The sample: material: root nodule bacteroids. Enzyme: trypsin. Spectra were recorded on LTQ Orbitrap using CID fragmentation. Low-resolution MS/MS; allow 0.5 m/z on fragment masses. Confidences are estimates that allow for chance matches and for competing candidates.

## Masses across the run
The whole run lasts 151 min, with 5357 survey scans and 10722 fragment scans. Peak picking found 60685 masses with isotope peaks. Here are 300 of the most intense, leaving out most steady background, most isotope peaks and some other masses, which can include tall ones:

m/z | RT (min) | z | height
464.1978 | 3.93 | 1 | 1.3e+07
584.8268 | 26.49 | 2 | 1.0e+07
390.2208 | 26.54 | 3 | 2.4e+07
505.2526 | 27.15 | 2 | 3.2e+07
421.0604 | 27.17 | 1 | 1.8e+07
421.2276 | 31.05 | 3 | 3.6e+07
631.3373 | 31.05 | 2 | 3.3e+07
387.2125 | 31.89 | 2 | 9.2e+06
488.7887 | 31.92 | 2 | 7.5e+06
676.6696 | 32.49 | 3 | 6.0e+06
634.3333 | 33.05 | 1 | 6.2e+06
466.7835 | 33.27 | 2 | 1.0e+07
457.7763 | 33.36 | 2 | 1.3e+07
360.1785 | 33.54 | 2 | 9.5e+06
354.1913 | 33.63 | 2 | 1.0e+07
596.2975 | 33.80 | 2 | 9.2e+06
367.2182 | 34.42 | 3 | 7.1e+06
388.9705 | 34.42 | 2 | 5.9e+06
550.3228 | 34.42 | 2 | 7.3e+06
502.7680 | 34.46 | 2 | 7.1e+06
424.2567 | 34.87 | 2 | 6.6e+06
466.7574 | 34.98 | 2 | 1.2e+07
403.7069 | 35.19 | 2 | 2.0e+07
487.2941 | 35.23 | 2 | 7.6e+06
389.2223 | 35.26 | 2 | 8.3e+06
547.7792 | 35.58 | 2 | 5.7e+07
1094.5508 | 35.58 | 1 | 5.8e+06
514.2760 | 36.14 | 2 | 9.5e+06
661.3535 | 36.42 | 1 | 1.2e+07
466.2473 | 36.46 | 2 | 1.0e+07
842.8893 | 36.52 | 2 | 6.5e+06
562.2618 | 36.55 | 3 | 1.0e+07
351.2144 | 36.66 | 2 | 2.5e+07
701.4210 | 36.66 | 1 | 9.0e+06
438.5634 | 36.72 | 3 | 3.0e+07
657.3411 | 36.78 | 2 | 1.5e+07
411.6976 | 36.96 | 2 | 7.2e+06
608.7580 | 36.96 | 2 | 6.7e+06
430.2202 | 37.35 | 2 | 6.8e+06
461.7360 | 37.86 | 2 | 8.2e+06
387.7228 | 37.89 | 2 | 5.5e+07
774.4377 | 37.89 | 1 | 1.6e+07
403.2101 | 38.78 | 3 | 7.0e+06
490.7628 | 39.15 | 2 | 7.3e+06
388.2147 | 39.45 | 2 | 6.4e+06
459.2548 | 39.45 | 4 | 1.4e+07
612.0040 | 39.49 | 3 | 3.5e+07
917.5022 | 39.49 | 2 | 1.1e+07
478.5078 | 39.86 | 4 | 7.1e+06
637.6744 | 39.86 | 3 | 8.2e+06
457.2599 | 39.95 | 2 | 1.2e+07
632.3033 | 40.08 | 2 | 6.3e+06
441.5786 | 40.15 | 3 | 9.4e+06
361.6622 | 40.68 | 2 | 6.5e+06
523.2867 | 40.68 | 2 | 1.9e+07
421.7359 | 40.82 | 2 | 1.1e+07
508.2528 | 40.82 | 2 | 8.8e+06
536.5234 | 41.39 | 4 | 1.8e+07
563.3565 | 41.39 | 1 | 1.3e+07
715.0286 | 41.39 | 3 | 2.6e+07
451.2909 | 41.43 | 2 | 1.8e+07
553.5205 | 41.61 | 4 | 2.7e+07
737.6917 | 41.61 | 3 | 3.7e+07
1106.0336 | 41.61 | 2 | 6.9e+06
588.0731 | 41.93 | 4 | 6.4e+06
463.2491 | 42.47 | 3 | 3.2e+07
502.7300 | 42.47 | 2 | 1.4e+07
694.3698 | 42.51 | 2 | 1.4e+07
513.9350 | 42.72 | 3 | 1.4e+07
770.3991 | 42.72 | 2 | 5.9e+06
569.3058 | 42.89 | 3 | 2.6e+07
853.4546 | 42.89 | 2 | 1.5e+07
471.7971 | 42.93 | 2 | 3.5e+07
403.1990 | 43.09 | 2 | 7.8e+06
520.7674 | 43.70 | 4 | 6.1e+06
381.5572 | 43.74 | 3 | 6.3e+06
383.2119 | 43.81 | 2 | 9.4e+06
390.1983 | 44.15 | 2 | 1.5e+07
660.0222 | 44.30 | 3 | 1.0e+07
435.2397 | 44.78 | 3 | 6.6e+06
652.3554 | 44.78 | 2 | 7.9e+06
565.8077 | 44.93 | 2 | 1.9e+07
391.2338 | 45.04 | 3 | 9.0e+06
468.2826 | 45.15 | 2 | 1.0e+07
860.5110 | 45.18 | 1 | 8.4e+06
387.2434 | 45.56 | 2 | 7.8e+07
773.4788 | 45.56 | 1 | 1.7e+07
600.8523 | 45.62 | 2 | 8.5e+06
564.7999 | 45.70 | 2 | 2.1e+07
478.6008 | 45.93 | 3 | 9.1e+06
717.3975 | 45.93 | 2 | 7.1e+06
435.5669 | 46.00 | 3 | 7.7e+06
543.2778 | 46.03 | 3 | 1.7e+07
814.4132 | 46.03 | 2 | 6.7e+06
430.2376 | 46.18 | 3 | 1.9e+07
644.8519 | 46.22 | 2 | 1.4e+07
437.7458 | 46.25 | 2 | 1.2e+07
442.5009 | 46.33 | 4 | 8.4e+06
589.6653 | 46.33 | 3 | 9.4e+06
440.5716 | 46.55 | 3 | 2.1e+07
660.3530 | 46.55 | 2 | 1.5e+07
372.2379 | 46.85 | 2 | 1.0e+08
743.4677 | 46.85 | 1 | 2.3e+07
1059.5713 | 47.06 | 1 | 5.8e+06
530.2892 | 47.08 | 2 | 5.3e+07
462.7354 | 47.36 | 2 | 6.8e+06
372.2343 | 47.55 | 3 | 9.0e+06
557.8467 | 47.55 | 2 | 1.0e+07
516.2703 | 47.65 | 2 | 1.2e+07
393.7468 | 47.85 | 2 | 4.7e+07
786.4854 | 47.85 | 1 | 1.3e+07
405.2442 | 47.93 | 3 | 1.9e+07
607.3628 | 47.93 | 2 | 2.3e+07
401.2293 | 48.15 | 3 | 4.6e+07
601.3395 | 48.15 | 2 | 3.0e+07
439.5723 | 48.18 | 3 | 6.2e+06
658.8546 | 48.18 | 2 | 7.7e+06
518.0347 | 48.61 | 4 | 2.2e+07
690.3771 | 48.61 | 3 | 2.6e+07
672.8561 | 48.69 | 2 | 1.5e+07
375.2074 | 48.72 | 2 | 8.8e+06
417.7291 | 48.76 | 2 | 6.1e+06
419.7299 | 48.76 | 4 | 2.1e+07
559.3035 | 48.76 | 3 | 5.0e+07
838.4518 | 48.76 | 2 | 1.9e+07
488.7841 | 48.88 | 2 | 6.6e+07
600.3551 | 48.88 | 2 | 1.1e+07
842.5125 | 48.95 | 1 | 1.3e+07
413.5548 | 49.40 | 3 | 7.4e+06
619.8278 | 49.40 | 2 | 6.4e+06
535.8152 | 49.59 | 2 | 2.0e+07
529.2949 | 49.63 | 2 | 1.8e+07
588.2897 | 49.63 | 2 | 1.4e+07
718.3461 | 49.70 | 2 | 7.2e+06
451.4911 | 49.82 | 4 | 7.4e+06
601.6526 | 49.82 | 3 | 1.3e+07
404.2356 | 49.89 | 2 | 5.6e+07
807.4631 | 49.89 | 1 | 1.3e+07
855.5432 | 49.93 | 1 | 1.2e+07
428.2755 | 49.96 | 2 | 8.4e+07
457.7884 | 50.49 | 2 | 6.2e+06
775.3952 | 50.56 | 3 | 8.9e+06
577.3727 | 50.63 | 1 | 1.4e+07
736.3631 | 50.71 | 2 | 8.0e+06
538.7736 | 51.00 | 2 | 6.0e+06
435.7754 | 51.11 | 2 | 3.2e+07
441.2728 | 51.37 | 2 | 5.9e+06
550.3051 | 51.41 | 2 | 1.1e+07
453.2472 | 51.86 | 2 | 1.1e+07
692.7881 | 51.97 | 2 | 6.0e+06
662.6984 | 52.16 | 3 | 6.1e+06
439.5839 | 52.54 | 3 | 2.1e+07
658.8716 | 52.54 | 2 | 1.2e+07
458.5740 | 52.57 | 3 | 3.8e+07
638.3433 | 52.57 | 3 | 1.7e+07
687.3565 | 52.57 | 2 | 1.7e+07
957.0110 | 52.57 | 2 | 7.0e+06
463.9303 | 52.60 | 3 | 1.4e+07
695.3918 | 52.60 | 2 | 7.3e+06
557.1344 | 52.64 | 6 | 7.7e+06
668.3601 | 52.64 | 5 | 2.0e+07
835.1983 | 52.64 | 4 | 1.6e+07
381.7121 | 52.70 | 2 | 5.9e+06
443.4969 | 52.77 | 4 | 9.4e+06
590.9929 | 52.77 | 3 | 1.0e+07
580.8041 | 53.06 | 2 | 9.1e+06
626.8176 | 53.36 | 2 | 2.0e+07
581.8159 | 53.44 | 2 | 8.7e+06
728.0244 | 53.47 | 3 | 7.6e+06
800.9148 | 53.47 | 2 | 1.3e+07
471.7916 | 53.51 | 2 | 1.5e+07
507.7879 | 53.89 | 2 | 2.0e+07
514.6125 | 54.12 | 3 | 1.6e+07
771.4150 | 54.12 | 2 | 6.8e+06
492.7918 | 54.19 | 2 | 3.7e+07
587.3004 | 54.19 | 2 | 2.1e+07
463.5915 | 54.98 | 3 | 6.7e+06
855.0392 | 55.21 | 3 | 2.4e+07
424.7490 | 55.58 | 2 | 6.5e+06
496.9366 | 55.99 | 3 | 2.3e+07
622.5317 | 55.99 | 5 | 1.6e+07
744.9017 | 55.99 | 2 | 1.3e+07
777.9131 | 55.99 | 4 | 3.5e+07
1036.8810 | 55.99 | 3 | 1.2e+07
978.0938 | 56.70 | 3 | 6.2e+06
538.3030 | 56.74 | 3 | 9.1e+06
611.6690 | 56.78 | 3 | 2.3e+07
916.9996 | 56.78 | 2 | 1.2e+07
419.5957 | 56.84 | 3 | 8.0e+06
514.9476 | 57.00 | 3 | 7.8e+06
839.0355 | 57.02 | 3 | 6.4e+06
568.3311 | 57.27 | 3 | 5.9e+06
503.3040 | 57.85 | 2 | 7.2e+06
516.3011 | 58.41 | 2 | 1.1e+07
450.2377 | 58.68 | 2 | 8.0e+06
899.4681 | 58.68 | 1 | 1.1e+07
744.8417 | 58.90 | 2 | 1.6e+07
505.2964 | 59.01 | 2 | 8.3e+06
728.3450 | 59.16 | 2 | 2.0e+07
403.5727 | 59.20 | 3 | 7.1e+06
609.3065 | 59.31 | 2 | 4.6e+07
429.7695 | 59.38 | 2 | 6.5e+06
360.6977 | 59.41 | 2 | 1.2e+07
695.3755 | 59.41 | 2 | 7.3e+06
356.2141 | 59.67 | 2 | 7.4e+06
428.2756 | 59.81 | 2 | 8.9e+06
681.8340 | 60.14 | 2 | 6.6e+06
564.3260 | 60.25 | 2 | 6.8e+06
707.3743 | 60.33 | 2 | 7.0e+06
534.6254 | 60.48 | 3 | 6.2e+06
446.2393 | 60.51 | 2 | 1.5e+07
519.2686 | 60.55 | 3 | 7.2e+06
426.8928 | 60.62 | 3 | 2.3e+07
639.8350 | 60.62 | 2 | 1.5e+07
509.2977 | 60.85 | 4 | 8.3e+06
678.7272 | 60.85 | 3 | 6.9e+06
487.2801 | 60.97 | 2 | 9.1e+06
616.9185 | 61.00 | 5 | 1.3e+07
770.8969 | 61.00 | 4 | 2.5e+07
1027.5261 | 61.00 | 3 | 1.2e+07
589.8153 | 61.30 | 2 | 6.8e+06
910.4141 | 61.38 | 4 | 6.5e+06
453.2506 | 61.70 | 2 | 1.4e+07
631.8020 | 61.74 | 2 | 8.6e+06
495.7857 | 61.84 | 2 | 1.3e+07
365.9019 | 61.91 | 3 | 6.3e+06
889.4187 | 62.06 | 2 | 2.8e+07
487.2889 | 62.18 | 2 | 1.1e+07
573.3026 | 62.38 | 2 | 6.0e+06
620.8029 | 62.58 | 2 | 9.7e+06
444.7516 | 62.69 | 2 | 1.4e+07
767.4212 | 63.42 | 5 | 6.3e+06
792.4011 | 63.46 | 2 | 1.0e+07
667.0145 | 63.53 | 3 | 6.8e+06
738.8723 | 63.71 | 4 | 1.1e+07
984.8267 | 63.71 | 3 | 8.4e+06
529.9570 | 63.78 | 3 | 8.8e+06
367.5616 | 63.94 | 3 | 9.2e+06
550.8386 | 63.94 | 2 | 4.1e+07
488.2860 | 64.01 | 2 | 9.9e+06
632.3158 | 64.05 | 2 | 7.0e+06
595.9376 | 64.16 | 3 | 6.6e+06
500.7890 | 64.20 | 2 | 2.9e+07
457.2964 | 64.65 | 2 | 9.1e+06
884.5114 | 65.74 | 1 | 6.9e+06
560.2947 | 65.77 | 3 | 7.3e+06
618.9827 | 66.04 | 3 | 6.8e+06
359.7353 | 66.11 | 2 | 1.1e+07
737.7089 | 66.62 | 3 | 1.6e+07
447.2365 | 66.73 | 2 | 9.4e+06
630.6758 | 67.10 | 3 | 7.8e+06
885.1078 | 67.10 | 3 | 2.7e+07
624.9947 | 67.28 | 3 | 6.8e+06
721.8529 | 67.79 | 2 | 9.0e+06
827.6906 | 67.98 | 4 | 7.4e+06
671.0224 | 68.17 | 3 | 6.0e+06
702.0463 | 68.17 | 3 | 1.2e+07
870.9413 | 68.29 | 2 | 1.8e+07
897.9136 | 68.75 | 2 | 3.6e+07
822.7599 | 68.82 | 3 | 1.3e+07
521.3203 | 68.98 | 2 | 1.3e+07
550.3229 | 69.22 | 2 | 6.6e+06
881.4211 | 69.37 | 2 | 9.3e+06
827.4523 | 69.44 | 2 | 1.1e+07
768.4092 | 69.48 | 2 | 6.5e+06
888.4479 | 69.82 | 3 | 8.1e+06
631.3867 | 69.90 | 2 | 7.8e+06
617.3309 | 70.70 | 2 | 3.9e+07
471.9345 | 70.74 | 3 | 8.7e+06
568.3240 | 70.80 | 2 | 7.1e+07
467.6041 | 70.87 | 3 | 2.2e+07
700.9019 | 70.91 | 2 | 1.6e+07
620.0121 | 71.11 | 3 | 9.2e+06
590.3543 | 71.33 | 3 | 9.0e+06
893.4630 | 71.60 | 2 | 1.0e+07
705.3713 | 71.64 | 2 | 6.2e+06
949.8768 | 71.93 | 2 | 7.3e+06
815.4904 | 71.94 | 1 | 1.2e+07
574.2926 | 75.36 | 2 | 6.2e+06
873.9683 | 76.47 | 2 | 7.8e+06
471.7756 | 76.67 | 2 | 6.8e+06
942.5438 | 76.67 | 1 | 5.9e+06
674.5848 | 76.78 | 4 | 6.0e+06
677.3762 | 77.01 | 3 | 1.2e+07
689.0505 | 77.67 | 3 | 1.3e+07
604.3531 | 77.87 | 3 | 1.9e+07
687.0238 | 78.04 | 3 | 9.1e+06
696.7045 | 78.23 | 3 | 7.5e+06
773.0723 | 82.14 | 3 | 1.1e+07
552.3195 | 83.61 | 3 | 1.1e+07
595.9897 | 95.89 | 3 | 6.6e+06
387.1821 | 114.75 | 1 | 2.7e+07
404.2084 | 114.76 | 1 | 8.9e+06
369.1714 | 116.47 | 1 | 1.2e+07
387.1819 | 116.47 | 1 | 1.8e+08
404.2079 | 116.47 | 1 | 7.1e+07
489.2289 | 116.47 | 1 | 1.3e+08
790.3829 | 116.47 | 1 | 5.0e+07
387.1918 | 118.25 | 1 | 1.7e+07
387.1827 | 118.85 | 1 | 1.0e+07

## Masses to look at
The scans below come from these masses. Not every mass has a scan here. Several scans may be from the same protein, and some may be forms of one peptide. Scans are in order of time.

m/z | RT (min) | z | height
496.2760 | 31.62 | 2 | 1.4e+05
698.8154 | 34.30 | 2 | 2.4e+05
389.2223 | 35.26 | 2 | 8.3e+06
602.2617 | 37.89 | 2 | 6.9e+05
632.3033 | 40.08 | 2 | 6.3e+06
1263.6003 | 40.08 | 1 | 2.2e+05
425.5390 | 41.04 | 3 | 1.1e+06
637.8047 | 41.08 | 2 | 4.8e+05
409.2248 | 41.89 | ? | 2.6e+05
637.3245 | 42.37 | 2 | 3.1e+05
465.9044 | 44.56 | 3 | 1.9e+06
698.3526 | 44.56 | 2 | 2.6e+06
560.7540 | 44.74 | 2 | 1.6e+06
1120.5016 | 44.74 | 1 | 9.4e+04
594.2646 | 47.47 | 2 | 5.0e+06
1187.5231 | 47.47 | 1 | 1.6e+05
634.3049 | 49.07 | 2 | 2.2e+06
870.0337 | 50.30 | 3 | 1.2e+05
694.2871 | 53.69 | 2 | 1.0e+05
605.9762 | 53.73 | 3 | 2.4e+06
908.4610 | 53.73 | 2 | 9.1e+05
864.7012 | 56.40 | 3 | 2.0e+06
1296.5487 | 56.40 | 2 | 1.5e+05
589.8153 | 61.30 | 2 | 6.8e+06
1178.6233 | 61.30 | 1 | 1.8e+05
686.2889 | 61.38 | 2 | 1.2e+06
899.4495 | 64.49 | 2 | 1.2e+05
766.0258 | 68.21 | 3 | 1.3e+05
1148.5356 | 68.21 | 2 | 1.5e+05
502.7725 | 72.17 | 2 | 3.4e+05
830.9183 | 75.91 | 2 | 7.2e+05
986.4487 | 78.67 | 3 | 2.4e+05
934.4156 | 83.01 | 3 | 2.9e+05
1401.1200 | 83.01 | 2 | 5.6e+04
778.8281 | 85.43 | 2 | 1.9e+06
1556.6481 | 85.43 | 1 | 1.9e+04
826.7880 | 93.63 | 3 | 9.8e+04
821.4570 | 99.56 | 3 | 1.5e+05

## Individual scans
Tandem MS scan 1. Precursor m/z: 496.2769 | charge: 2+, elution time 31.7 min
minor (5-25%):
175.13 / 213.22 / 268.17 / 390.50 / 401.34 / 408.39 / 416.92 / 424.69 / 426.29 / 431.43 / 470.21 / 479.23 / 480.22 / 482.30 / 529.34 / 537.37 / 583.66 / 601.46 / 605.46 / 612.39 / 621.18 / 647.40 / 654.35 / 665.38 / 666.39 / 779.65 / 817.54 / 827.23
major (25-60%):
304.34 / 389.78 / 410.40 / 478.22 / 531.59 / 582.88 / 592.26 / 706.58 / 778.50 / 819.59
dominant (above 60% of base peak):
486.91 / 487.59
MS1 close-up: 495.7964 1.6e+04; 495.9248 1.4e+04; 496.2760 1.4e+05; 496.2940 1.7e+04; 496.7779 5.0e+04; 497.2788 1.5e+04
Fragment assignments:
390.50	y4
605.46	y6 +SQ
706.58	y7 +T
819.59	y8 +L
410.40	y8++
401.34	y8-H2O++
268.17	b3-H2O
817.54	a9
487.59	p-H2O++
Top hit: ATLTSQSGVK (90%)
From: Alpha-mannosidase (A4U53_07190, A0A179BBW7)

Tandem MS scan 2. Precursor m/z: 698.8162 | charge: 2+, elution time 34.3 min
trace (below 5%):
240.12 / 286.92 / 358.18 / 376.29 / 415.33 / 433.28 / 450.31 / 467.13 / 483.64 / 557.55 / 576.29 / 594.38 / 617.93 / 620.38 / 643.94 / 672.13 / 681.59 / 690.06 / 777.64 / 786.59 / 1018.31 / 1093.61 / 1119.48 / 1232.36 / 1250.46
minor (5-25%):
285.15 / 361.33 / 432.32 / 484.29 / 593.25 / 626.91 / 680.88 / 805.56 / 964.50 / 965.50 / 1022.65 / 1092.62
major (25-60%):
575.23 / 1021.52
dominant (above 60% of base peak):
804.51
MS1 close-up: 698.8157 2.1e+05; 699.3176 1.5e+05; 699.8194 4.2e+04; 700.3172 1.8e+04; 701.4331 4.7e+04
Fragment assignments:
361.33	y3 +TLK
432.32	y4 +A
620.38	y6 +ST
804.51	y8 +PS
964.50	y9 +C[+57.0215]
1021.52	y10 +G
1092.62	y11 +A
626.91	y12++ +C[+57.0215]
376.29	b4
593.25	b6 +GC[+57.0215]
1250.46	b13
415.33	y4-NH3
786.59	y8-H2O
358.18	b4-H2O
575.23	b6-H2O
1018.31	b11-H2O
1119.48	b12-H2O
576.29	b6-H2O M+1
594.38	b6 M+1
805.56	y8 M+1
1022.65	y10 M+1
1093.61	y11 M+1
Top hit: GSC[+57.0215]AGC[+57.0215]PSSTATLK (99%)
From: NifU family protein (DLJ82_3376, A0A2Z4YK10)

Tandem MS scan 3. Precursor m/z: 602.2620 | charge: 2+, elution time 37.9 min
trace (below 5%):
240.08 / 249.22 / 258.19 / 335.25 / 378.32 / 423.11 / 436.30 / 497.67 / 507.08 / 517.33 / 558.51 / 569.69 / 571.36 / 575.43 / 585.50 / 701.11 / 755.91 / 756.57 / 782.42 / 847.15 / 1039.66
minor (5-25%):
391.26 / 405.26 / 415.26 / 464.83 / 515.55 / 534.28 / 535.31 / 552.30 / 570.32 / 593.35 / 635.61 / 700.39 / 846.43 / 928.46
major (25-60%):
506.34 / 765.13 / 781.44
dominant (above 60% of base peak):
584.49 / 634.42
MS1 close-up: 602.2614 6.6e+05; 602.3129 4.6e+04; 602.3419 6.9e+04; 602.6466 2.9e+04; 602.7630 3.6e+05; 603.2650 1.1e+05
Fragment assignments:
335.25	y2 +C[+57.0215]R
436.30	y3 +T
634.42	y5 +PT
781.44	y6 +M[+15.9949]
391.26	y6++
928.46	y7 +F
464.83	y7++
515.55	y8++ +T
423.11	b4
570.32	b5 +M[+15.9949]
506.34	y8-H2O++
258.19	b3-H2O
405.26	b4-H2O
552.30	b5-H2O
593.35	p-H2O++
571.36	b5 M+1
635.61	y5 M+1
782.42	y6 M+1
Top hit: SSTFM[+15.9949]PTTC[+57.0215]R (99%)
From: Nodulin 41 (Nod41, G1FTR5, Phaseolus vulgaris)

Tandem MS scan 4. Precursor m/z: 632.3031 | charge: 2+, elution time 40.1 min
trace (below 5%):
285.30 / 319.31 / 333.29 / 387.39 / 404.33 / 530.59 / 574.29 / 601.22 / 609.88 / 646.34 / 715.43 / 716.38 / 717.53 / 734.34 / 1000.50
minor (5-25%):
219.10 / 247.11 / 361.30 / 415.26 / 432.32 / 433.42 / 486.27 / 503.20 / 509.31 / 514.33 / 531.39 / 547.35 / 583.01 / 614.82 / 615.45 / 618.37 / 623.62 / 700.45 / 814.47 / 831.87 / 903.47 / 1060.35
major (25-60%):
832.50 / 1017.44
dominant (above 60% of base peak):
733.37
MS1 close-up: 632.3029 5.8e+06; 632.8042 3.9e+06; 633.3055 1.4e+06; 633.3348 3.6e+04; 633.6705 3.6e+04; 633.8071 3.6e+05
Fragment assignments:
319.31	y3 +DGK
547.35	y5 +NN
618.37	y6 +A
733.37	y7 +D
832.50	y8 +V
903.47	y9 +A
1017.44	y10 +N
509.31	y10++
583.01	y11++ +F
247.11	b2 +VF
361.30	b3 +N
432.32	b4 +A
531.39	b5 +V
646.34	b6 +D
715.43	y7-H2O
716.38	y7-NH3
1000.50	y10-NH3
514.33	b5-NH3
700.45	b7-NH3
333.29	a3
404.33	a4
734.34	y7 M+1
Top hit: VFNAVDANNDGK (99%)
From: EF-hand domain-containing protein (GUK36_31735, A0A444IEU6)

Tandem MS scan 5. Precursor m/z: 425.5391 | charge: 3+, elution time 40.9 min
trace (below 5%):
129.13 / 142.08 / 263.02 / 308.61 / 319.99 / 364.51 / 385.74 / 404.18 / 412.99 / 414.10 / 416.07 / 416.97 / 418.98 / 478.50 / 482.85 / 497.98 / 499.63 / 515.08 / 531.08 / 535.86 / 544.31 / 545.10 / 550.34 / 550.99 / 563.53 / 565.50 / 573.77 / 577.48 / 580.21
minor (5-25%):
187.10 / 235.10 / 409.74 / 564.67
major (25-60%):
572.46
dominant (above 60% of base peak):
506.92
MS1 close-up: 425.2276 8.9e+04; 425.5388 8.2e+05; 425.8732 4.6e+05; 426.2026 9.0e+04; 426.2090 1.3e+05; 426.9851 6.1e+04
Fragment assignments:
478.50	y8++
506.92	y9++ +G
572.46	y10++ +M
263.02	b2 +MM
564.67	b10++
235.10	a2
Top hit: MMGPMRGHMVK (95%)
From: EF-hand domain-containing protein (GUK36_31735, A0A444IEU6)

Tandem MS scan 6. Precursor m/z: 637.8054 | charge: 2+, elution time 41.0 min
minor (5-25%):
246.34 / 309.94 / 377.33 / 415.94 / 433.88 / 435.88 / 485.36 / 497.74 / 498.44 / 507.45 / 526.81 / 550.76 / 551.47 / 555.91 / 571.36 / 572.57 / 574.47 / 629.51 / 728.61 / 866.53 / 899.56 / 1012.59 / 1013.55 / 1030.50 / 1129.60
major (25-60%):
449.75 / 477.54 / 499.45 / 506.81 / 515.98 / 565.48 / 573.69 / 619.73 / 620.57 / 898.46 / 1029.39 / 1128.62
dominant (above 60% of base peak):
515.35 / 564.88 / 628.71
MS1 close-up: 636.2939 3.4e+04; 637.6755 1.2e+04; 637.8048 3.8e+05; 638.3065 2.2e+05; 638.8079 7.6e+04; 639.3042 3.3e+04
Same neutral mass as scan 5, in a different charge state and at about the same time. The peaks in common include that scan's b10++, y9++ and y10++.
Fragment assignments:
246.34	y2 +VK
377.33	y3 +M
571.36	y5 +GH
1012.59	y9
506.81	y9++
572.57	y10++ +M
898.46	b8
449.75	b8++
1029.39	b9 +M
515.35	b9++
1128.62	b10 +V
564.88	b10++
628.71	p-H2O++
899.56	b8 M+1
1013.55	y9 M+1
1030.50	b9 M+1
1129.60	b10 M+1
Top hit: MMGPMRGHMVK (95%)
From: EF-hand domain-containing protein (GUK36_31735, A0A444IEU6)

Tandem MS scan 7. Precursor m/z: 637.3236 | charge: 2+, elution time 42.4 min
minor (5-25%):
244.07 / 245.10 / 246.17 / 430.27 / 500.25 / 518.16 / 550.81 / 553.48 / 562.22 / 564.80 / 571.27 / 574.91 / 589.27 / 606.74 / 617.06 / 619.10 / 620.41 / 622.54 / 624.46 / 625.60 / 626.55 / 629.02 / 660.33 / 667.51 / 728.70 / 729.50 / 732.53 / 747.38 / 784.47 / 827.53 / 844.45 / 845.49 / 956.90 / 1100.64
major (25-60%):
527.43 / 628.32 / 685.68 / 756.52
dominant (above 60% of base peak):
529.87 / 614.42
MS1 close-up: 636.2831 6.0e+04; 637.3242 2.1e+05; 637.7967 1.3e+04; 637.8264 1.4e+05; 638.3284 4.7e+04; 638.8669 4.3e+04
Fragment assignments:
246.17	y2 +AR
430.27	y4 +LA
527.43	y5 +P
614.42	y6 +S
685.68	y7 +A
756.52	y8 +A
827.53	y9 +A
518.16	b5
589.27	b6 +A
660.33	b7 +A
747.38	b8 +S
844.45	b9 +P
667.51	y7-H2O
500.25	b5-H2O
571.27	b6-H2O
628.32	p-H2O++
Top hit: STEEAAASPLAAR (99%)
From: NifU family protein (DLJ82_3376, A0A2Z4YK10)

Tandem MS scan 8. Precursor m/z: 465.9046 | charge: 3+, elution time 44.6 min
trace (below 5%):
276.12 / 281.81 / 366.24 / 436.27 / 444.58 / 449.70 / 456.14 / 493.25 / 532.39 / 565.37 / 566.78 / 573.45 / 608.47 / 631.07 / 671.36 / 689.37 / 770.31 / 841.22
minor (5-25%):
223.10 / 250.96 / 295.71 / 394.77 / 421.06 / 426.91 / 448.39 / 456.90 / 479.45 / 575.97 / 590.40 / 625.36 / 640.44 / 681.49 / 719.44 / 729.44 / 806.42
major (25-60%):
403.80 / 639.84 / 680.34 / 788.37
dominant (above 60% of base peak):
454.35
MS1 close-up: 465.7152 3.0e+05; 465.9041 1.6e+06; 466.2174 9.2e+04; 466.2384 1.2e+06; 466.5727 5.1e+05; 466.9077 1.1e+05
Fragment assignments:
493.25	y4
608.47	y5 +D
806.42	y7 +PT
403.80	y7++
590.40	b5
295.71	b5++
639.84	b11++
426.91	b11+++
625.36	y11-H2O++
573.45	b5-NH3
394.77	b7++ or y7-H2O++
575.97	b10++ or y10-H2O++
788.37	b7 or y7-H2O
Top hit: KVSFQPTDC[+57.0215]SKV (99%)
From: Nodulin 41 (Nod41, G1FTR5, Phaseolus vulgaris)

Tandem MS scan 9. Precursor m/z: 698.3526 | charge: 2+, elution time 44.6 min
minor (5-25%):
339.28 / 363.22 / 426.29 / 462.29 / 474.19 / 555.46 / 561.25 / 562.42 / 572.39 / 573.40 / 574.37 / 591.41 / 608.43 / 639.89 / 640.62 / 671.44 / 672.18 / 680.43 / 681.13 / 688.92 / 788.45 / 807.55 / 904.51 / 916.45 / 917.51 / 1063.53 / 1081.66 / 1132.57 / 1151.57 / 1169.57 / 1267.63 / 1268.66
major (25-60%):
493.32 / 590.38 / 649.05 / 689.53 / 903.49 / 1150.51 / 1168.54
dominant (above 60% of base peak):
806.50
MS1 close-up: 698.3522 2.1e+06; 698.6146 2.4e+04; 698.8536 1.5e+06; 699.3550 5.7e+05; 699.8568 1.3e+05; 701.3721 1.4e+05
Same neutral mass as scan 8, in a different charge state and at about the same time. Shared peaks include that scan's b5, b11++, y4, y5 and y7.
Fragment assignments:
493.32	y4
608.43	y5 +D
806.50	y7 +PT
1081.66	y9 +FQ
1168.54	y10 +S
1267.63	y11 +V
462.29	b4
590.38	b5 +Q
788.45	b7 +PT
903.49	b8 +D
1063.53	b9 +C[+57.0215]
1150.51	b10 +S
639.89	b11++ +K
916.45	y8-H2O
917.51	y8-NH3
572.39	b5-H2O
573.40	b5-NH3
1132.57	b10-H2O
689.53	p-H2O++
574.37	b5-NH3 M+1
591.41	b5 M+1
807.55	y7 M+1
904.51	b8 M+1
1169.57	y10 M+1
1268.66	y11 M+1
Top hit: KVSFQPTDC[+57.0215]SKV (99%)
From: Nodulin 41 (Nod41, G1FTR5, Phaseolus vulgaris)

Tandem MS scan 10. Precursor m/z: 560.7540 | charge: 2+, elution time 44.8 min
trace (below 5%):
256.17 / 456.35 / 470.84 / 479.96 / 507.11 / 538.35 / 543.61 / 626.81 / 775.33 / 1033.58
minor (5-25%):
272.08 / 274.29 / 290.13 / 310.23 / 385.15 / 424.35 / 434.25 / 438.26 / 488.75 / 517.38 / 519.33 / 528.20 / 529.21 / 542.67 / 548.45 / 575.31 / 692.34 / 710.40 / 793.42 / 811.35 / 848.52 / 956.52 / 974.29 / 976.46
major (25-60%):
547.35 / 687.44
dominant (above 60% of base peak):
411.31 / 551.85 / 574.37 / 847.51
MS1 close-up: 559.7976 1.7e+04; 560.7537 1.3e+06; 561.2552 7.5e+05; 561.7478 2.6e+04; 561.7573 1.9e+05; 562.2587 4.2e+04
Fragment assignments:
310.23	y2 +YK
411.31	y3 +T
574.37	y4 +Y
687.44	y5 +I
847.51	y6 +C[+57.0215]
424.35	y6++
976.46	y7 +E
488.75	y7++
1033.58	y8 +G
517.38	y8++
274.29	b3 +SGE
434.25	b4 +C[+57.0215]
547.35	b5 +I
710.40	b6 +Y
811.35	b7 +T
479.96	y7-H2O++
256.17	b3-H2O
529.21	b5-H2O
692.34	b6-H2O
793.42	b7-H2O
956.52	b8-H2O
519.33	a5
551.85	p-H2O++
548.45	b5 M+1
575.31	y4 M+1
848.52	y6 M+1
Top hit: SGEC[+57.0215]IYTYK (99%)
From: Nodulin 41 (Nod41, G1FTR5, Phaseolus vulgaris)

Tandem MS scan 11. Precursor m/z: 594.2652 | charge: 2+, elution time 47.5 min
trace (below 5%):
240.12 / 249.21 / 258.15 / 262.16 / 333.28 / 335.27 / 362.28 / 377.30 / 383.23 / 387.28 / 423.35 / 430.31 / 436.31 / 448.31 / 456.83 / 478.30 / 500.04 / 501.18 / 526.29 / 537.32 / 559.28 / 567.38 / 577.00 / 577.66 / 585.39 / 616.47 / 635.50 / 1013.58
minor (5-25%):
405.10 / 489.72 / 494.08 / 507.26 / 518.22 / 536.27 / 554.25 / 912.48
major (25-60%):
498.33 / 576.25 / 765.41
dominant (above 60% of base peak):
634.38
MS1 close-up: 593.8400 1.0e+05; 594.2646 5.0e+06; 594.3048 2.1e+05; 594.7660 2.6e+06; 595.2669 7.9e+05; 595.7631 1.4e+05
Relative to scan 3, this peptide measures about 15.99 Da lighter. The peaks in common include that scan's b4, y2, y3 and y5. Shifted by that mass, divided by the ion's charge: that scan's b5 to 554.25, y6 to 765.41, y7 to 912.48, y8++ to 507.26.
Fragment assignments:
335.27	y2 +C[+57.0215]R
436.31	y3 +T
634.38	y5 +PT
765.41	y6 +M
912.48	y7 +F
507.26	y8++ +T
423.35	b4
554.25	b5 +M
498.33	y8-H2O++
258.15	b3-H2O
536.27	b5-H2O
526.29	a5
585.39	p-H2O++
635.50	y5 M+1
Top hit: SSTFMPTTC[+57.0215]R (99%)
From: Nodulin 41 (Nod41, G1FTR5, Phaseolus vulgaris)

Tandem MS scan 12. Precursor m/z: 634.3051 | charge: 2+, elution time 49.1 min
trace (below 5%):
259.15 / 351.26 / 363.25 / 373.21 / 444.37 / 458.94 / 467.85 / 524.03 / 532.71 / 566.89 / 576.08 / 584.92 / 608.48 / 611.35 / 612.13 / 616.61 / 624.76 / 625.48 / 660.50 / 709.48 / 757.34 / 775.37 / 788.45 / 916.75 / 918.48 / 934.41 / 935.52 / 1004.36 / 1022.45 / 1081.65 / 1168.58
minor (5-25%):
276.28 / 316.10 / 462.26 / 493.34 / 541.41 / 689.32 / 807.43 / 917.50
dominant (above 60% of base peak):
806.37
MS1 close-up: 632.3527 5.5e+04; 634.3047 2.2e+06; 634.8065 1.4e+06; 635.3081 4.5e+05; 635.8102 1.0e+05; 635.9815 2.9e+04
Compared with scan 9, the neutral mass is about 128.10 Da lighter. Shared peaks include scan 9's y4, y7 and y9. Moved by the same mass: scan 9's b5 to 462.26 (b4 here), b8 to 775.37 (b7 here), b10 to 1022.45 (b9 here).
Fragment assignments:
493.34	y4
806.37	y7 +PTD
934.41	y8 +Q
1081.65	y9 +F
541.41	y9++
584.92	y10++ +S
462.26	b4
775.37	b7 +PTD
1022.45	b9 +C[+57.0215]S
788.45	y7-H2O
316.10	b3-H2O
444.37	b4-H2O
757.34	b7-H2O
625.48	p-H2O++
807.43	y7 M+1
Top hit: VSFQPTDC[+57.0215]SKV (99%)
From: Nodulin 41 (Nod41, G1FTR5, Phaseolus vulgaris)

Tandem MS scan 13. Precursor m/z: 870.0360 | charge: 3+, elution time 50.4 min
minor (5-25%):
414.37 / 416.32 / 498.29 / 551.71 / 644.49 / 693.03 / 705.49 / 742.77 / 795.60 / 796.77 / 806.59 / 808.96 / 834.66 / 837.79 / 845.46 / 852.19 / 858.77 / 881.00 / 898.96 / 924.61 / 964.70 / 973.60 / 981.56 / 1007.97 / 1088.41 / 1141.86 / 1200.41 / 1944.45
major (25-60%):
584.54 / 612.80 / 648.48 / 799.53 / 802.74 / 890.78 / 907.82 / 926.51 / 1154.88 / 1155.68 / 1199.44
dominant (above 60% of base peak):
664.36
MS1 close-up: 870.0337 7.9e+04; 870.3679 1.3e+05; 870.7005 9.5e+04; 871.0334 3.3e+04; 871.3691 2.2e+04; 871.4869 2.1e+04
Fragment assignments:
664.36	y6
795.60	y7 +M
926.51	y8 +M
1199.44	y11 +GSE
799.53	y15++
1154.88	y22++
808.96	y23+++ +D
705.49	b14++
907.82	b18++
796.77	y7 M+1
1200.41	y11 M+1
Top hit: SPDPAQSEAKPDADGSEMMPGM[+15.9949]MGR (35%); SPDPAQSEAKPDADGSEMMPGMM[+15.9949]GR (35%); SPDPAQSEAKPDADGSEMM[+15.9949]PGMMGR (15%)
Localization is not certain.
From: EF-hand domain-containing protein (GUK36_31735, A0A444IEU6)

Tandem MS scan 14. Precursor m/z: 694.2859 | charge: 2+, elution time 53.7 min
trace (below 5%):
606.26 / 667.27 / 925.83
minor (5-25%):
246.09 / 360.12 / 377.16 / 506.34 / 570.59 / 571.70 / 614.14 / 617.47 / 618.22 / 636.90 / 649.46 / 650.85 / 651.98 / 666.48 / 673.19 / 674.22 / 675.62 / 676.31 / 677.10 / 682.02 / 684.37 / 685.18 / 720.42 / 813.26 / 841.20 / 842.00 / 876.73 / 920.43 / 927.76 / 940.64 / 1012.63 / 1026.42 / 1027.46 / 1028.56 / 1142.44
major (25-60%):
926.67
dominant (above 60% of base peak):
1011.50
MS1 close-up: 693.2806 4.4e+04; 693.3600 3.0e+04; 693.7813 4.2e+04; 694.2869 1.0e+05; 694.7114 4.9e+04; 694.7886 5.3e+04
Fragment assignments:
1011.50	y9
506.34	y9++
1142.44	y10 +M
571.70	y10++
246.09	b2 +NM
377.16	b3 +M
618.22	b6 +PSG
606.26	y5-NH3
360.12	b3-NH3
685.18	p-H2O++
1012.63	y9 M+1
Top hit: NMMPSGM[+15.9949]YPGMR (85%); NMMPSGMYPGM[+15.9949]R (5%)
Localization is not certain.
From: EF-hand domain-containing protein (GUK36_31735, A0A444IEU6)

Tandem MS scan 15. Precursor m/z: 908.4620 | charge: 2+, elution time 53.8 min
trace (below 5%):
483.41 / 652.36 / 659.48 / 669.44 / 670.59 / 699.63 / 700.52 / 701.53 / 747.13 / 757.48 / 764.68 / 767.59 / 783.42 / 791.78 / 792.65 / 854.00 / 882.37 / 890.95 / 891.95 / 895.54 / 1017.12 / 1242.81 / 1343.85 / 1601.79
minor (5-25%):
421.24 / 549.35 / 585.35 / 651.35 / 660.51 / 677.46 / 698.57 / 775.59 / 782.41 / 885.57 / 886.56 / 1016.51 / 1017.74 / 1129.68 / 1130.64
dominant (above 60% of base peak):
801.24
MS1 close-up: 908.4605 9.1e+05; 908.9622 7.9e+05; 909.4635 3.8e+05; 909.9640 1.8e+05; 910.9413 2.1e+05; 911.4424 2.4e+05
Fragment assignments:
421.24	y4
549.35	y5 +K
677.46	y6 +Q
1016.51	y9 +LPE
1129.68	y10 +L
1242.81	y11 +L
1343.85	y12 +T
801.24	y14++ +PC[+57.0215]
698.57	b12++
660.51	y6-NH3
669.44	b6-H2O
782.41	b7-H2O
895.54	b8-H2O
885.57	a8 or y8-H2O
1130.64	y10 M+1
Top hit: SQPC[+57.0215]TLLLPEQKGC[+57.0215]GK (99%)
From: Nodulin 41 (Nod41, G1FTR5, Phaseolus vulgaris)

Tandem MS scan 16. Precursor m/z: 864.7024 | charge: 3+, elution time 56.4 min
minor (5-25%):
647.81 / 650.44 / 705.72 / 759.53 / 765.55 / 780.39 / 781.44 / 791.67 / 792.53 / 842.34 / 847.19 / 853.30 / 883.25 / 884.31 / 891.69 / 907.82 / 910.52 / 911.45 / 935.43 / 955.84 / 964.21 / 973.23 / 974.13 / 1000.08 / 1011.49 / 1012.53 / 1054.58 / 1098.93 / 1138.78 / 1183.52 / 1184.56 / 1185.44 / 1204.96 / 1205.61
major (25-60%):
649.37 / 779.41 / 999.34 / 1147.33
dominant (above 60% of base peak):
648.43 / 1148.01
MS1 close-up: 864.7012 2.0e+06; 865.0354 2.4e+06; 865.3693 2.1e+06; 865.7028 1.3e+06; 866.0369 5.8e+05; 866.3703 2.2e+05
Fragment assignments:
648.43	y6
779.41	y7 +M
910.52	y8 +M
1183.52	y11 +GSE
791.67	y15++
955.84	y18++ +EAK
999.34	y19++ +S
1098.93	y21++ +AQ
1147.33	y22++ +P
1204.96	y23++ +D
883.25	b9
1011.49	b10 +K
647.81	b13++ +PDA
705.72	b14++ +D
907.82	b18++
973.23	b19++ +M
649.37	y6 M+1
780.39	y7 M+1
884.31	b9 M+1
911.45	y8 M+1
1012.53	b10 M+1
1184.56	y11 M+1
Top hit: SPDPAQSEAKPDADGSEMMPGMMGR (99%)
From: EF-hand domain-containing protein (GUK36_31735, A0A444IEU6)

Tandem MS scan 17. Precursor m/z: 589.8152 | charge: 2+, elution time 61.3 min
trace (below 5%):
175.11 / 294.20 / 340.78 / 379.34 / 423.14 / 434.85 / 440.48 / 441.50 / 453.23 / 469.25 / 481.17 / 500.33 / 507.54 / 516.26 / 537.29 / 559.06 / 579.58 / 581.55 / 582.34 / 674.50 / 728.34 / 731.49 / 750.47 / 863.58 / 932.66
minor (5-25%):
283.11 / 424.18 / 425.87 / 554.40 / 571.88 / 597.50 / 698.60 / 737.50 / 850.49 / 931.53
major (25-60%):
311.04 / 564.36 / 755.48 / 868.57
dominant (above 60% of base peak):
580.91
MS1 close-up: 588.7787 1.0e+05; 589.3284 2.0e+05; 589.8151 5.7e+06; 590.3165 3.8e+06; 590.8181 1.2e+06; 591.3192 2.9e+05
Fragment assignments:
500.33	y4
597.50	y5 +P
698.60	y6 +T
755.48	y7 +G
868.57	y8 +I
434.85	y8++
311.04	b2 +FY
424.18	b3 +I
481.17	b4 +G
582.34	b5 +T
340.78	y6-H2O++
737.50	y7-H2O
850.49	y8-H2O
425.87	y8-H2O++
564.36	b5-H2O
283.11	a2
453.23	a4
554.40	a5
580.91	p-H2O++
Top hit: FYIGTPPVER (99%)
From: Nodulin 41 (Nod41, G1FTR5, Phaseolus vulgaris)

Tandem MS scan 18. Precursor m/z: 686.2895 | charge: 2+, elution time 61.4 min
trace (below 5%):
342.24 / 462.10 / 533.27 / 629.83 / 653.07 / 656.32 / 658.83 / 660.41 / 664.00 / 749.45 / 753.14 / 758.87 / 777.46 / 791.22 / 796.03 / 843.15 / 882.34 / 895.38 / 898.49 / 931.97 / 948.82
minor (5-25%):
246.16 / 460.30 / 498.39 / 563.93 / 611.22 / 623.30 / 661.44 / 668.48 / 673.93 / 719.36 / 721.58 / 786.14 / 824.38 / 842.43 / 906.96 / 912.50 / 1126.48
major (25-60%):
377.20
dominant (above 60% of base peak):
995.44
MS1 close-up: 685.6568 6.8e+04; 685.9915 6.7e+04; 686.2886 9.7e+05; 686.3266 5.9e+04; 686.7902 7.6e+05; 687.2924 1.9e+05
Compared with scan 14, this peptide measures about 15.99 Da lighter. Recurring here: scan 14's b2 and b3. Moved by the same mass, divided by the ion's charge: scan 14's y9 to 995.44, y9++ to 498.39, y10 to 1126.48, y10++ to 563.93.
Fragment assignments:
460.30	y4
623.30	y5 +Y
898.49	y8 +SGM
995.44	y9 +P
498.39	y9++
1126.48	y10 +M
563.93	y10++
246.16	b2 +NM
377.20	b3 +M
749.45	b7
912.50	b8 +Y
895.38	b8-NH3
533.27	a5
Top hit: NMMPSGMYPGMR (90%)
From: EF-hand domain-containing protein (GUK36_31735, A0A444IEU6)

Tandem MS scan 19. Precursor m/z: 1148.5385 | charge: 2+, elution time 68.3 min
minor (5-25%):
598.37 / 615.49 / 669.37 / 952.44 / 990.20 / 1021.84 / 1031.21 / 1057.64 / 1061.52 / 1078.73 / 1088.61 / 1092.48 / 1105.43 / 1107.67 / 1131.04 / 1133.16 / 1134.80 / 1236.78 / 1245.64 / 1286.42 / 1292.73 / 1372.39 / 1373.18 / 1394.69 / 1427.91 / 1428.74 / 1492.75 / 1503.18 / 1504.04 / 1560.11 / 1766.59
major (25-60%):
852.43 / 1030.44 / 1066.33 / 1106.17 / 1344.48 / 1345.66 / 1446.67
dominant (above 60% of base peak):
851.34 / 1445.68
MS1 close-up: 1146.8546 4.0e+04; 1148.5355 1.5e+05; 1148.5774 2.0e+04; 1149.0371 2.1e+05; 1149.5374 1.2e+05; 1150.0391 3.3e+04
Fragment assignments:
851.34	y7
952.44	y8 +T
1236.78	y11 +GKV
1245.64	b12
1344.48	b13 +V
1445.68	b14 +T
1030.44	b19++
1066.33	b20++ +A
1428.74	b14-NH3
852.43	y7 M+1
1345.66	b13 M+1
1446.67	b14 M+1
Top hit: VFNAVDANNDGKVTPEEMQAF (90%)
From: EF-hand domain-containing protein (GUK36_31735, A0A444IEU6)

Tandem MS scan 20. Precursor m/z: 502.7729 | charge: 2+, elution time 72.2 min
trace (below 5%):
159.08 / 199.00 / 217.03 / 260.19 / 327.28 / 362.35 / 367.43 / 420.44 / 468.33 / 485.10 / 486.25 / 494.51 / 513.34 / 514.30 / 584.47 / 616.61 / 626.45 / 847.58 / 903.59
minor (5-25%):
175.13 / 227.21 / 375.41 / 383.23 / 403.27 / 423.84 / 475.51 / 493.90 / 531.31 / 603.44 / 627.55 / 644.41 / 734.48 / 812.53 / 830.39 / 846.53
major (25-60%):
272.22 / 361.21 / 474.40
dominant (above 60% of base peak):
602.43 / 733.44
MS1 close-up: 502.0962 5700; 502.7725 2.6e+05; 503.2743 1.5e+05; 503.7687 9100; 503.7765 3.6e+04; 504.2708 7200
Fragment assignments:
175.13	y1 +R
361.21	y2 +W
474.40	y3 +I
602.43	y4 +Q
733.44	y5 +M
367.43	y5++
846.53	y6 +L
423.84	y6++
903.59	y7 +G
272.22	b3 +TGL
403.27	b4 +M
531.31	b5 +Q
644.41	b6 +I
830.39	b7 +W
584.47	y4-H2O
513.34	b5-H2O
626.45	b6-H2O
812.53	b7-H2O
493.90	p-H2O++
362.35	y2 M+1
475.51	y3 M+1
603.44	y4 M+1
734.48	y5 M+1
847.58	y6 M+1
Top hit: TGLMQIWR (50%); TGLMQLWR (50%)
These differ only by I and L, which have the same mass.
From: TolB family protein (ELH90_14315, A0A7M3DVN6)

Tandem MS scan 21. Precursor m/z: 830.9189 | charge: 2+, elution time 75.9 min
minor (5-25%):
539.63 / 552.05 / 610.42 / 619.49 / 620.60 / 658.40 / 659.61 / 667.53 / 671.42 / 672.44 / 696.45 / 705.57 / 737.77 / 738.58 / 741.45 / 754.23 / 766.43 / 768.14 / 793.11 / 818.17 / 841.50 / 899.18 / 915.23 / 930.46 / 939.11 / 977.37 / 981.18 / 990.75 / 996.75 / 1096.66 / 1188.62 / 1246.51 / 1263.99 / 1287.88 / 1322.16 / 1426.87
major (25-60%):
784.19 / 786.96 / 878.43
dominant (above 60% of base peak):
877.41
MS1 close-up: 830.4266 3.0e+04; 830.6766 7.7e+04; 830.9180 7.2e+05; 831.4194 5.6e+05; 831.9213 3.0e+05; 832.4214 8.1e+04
Fragment assignments:
610.42	y6
667.53	y7 +G
877.41	y9 +PL
990.75	y10 +L
1263.99	y12 +C[+57.0215]L
1426.87	y13 +Y
671.42	b5
784.19	b6 +L
1246.51	y12-NH3
766.43	b6-H2O
878.43	y9 M+1
Top hit: FSYC[+57.0215]LLPLGSTSTSK (99%)
From: Nodulin 41 (Nod41, G1FTR5, Phaseolus vulgaris)

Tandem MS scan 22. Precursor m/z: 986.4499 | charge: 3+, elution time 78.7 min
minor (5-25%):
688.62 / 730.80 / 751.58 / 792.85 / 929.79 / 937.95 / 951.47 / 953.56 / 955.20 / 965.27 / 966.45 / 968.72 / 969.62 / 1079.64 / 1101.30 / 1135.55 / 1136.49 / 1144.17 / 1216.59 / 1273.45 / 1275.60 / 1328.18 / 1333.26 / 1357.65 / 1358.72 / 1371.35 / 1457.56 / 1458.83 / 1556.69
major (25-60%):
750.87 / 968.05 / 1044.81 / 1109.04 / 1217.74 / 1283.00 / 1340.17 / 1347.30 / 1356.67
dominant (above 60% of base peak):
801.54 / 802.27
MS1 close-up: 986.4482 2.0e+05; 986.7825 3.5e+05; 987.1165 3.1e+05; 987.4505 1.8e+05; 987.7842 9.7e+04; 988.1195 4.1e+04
Fragment assignments:
1356.67	y11
1457.56	y12 +T
1556.69	y13 +V
802.27	b7
1101.30	b10 +ANN
1216.59	b11 +D
1273.45	b12 +G
750.87	b14++ +KV
801.54	b15++ +T
1044.81	b19++
1144.17	b21++ +QA
1217.74	b22++ +F
1283.00	b23++ +M
1347.30	b24++ +Q
1357.65	y11 M+1
Top hit: RVFNAVDANNDGKVTPEEMQAFMQDM (99%)
From: EF-hand domain-containing protein (GUK36_31735, A0A444IEU6)

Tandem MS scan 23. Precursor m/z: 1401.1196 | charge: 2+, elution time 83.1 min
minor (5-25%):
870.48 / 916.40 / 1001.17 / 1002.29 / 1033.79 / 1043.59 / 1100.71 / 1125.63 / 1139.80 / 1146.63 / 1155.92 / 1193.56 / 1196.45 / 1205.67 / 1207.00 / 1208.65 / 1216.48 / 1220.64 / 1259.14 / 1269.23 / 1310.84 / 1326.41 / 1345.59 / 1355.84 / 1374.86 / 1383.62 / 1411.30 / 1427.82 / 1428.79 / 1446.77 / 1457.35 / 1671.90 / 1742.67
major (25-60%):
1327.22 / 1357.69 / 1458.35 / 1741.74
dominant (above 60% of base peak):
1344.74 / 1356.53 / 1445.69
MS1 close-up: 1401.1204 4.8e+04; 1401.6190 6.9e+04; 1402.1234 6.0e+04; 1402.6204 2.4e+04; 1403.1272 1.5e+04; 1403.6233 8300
Relative to scan 19, this peptide measures about 505.16 Da heavier. Shared peaks include scan 19's b13 and b14. Moved by the same mass: scan 19's y7 to 1356.53 (y11 here), y8 to 1457.35 (y12 here), y11 to 1741.74 (y15 here).
Fragment assignments:
870.48	y7
1001.17	y8 +M
1356.53	y11 +PEE
1457.35	y12 +T
1741.74	y15 +GKV
1344.74	b13
1445.69	b14 +T
1671.90	b16 +PE
1043.59	b10-NH3
1427.82	b14-H2O
1428.79	b14-NH3
1269.23	b23++ or y23-H2O++
1345.59	b13 M+1
1357.69	y11 M+1
1446.77	b14 M+1
1742.67	y15 M+1
Top hit: VFNAVDANNDGKVTPEEMQAFMQDM (90%)
From: EF-hand domain-containing protein (GUK36_31735, A0A444IEU6)

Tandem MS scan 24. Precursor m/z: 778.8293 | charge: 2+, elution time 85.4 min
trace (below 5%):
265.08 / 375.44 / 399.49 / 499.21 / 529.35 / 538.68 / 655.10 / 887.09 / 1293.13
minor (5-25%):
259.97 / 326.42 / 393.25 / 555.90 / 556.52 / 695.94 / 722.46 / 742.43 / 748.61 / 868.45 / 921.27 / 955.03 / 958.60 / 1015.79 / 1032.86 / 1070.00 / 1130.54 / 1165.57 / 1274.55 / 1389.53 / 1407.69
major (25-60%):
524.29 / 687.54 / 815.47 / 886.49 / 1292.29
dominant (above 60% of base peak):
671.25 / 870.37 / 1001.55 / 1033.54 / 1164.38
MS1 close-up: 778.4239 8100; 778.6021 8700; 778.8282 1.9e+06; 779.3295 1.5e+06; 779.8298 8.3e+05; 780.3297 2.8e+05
Fragment assignments:
265.08	y2 +DM
393.25	y3 +Q
524.29	y4 +M
671.25	y5 +F
742.43	y6 +A
870.37	y7 +Q
1001.55	y8 +M
1130.54	y9 +E
556.52	b5
687.54	b6 +M
815.47	b7 +Q
886.49	b8 +A
1033.54	b9 +F
1164.38	b10 +M
1407.69	b12 +QD
868.45	b8-H2O
1274.55	b11-H2O
1389.53	b12-H2O
399.49	a4
1165.57	b10 M+1
Top hit: VTPEEMQAFMQDM (99%)
From: EF-hand domain-containing protein (GUK36_31735, A0A444IEU6)

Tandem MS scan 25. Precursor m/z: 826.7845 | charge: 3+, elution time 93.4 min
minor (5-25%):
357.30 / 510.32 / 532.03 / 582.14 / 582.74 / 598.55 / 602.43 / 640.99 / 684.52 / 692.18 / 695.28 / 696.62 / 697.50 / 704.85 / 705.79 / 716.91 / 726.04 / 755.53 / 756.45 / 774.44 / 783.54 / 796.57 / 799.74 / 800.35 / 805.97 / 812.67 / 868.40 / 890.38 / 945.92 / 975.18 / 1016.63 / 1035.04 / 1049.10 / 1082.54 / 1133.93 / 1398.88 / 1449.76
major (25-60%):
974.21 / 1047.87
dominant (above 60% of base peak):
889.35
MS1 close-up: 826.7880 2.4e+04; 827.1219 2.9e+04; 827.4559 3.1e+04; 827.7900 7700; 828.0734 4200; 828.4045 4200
Fragment assignments:
582.14	y5
1082.54	y10
796.57	y15++
889.35	y18++ +GAG
945.92	y19++ +L
974.21	y20++ +G
1047.87	y21++ +M[+15.9949]
755.53	y23+++ +GI
532.03	b5
Top hit: LTGIM[+15.9949]GLGAGPLSLVSQIGDQIGHK (90%)
From: Nodulin 41 (Nod41, G1FTR5, Phaseolus vulgaris)

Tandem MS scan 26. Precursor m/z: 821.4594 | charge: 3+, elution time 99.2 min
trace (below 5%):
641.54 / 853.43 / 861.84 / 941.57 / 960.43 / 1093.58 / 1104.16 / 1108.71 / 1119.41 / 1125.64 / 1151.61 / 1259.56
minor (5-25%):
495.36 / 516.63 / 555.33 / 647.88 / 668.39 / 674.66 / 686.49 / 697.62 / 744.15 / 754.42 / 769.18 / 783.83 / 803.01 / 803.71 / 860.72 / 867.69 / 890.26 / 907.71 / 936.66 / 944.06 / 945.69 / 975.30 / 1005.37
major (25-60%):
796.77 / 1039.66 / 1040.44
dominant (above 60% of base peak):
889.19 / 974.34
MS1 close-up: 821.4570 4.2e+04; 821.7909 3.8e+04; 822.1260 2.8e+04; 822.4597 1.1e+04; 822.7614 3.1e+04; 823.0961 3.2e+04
Compared with scan 25, the neutral mass is about 15.98 Da lighter. Shared peaks include that scan's y15++, y18++, y19++ and y20++. Moved by the same mass, divided by the ion's charge: scan 25's y21++ to 1039.66.
Fragment assignments:
697.62	y6
754.42	y7 +G
867.69	y8 +I
796.77	y15++
860.72	y17++ +AG
889.19	y18++ +G
945.69	y19++ +L
974.34	y20++ +G
1039.66	y21++ +M
686.49	b7
641.54	b14++
1005.37	b21++
555.33	b6-H2O
Top hit: LTGIMGLGAGPLSLVSQIGDQIGHK (90%)
From: Nodulin 41 (Nod41, G1FTR5, Phaseolus vulgaris)

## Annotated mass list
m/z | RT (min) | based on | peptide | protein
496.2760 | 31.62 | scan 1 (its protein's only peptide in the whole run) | ATLTSQSGVK | Alpha-mannosidase (A0A179BBW7) (rests on one peptide)
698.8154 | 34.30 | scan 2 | GSC[+57.0215]AGC[+57.0215]PSSTATLK | NifU family protein (A0A2Z4YK10)
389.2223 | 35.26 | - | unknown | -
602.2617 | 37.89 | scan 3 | SSTFM[+15.9949]PTTC[+57.0215]R | Nod41
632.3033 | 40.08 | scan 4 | VFNAVDANNDGK | EF-hand domain-containing protein (A0A444IEU6)
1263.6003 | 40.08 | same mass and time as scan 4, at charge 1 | VFNAVDANNDGK | EF-hand domain-containing protein (A0A444IEU6)
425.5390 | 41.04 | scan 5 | MMGPMRGHMVK | EF-hand domain-containing protein (A0A444IEU6)
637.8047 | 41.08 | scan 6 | MMGPMRGHMVK | EF-hand domain-containing protein (A0A444IEU6)
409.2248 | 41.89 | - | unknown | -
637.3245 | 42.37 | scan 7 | STEEAAASPLAAR | NifU family protein (A0A2Z4YK10)
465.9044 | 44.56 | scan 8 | KVSFQPTDC[+57.0215]SKV | Nod41
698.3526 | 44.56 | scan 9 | KVSFQPTDC[+57.0215]SKV | Nod41
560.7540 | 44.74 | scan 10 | SGEC[+57.0215]IYTYK | Nod41
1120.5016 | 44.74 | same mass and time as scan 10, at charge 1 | SGEC[+57.0215]IYTYK | Nod41
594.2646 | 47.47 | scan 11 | SSTFMPTTC[+57.0215]R | Nod41
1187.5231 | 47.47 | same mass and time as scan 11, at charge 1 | SSTFMPTTC[+57.0215]R | Nod41
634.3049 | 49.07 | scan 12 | VSFQPTDC[+57.0215]SKV | Nod41
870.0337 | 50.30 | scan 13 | SPDPAQSEAKPDADGSEMMPGM[+15.9949]MGR (site uncertain) | EF-hand domain-containing protein (A0A444IEU6)
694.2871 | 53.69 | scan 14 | NMMPSGM[+15.9949]YPGMR (site uncertain) | EF-hand domain-containing protein (A0A444IEU6)
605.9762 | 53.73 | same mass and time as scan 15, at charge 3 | SQPC[+57.0215]TLLLPEQKGC[+57.0215]GK | Nod41
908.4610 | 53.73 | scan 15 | SQPC[+57.0215]TLLLPEQKGC[+57.0215]GK | Nod41
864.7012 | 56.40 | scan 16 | SPDPAQSEAKPDADGSEMMPGMMGR | EF-hand domain-containing protein (A0A444IEU6)
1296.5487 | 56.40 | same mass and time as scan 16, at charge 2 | SPDPAQSEAKPDADGSEMMPGMMGR | EF-hand domain-containing protein (A0A444IEU6)
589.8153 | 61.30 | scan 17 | FYIGTPPVER | Nod41
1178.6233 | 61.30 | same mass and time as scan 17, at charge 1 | FYIGTPPVER | Nod41
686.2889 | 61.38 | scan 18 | NMMPSGMYPGMR | EF-hand domain-containing protein (A0A444IEU6)
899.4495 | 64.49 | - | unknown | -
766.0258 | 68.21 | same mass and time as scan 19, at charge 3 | VFNAVDANNDGKVTPEEMQAF | EF-hand domain-containing protein (A0A444IEU6)
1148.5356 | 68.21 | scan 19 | VFNAVDANNDGKVTPEEMQAF | EF-hand domain-containing protein (A0A444IEU6)
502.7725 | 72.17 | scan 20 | TGLMQIWR (I or L uncertain) | TolB family protein (A0A7M3DVN6)
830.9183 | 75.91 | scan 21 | FSYC[+57.0215]LLPLGSTSTSK | Nod41
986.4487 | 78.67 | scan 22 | RVFNAVDANNDGKVTPEEMQAFMQDM | EF-hand domain-containing protein (A0A444IEU6)
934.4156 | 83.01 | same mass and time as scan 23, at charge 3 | VFNAVDANNDGKVTPEEMQAFMQDM | EF-hand domain-containing protein (A0A444IEU6)
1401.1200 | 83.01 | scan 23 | VFNAVDANNDGKVTPEEMQAFMQDM | EF-hand domain-containing protein (A0A444IEU6)
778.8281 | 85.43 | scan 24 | VTPEEMQAFMQDM | EF-hand domain-containing protein (A0A444IEU6)
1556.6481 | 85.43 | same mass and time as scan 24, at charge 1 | VTPEEMQAFMQDM | EF-hand domain-containing protein (A0A444IEU6)
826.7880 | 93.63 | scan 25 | LTGIM[+15.9949]GLGAGPLSLVSQIGDQIGHK | Nod41
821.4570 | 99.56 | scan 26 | LTGIMGLGAGPLSLVSQIGDQIGHK | Nod41

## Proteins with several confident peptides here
- Scans 2 and 7: 2 peptides of NifU family protein (DLJ82_3376, A0A2Z4YK10). These scans cover residues 32-44 and 155-168 of its 188 residues.
- Scans 3, 8, 9, 10, 11, 12, 15, 17, 21, 25 and 26: 8 peptides of Nodulin 41 (Nod41, G1FTR5, Phaseolus vulgaris). These scans cover residues 94-103, 137-171, 222-261 and 426-437 of its 437 residues.
- Scans 4, 5, 6, 13, 14, 16, 18, 19, 22, 23 and 24: 8 peptides of EF-hand domain-containing protein (GUK36_31735, A0A444IEU6). These scans cover residues 55-102 and 127-152 of its 152 residues.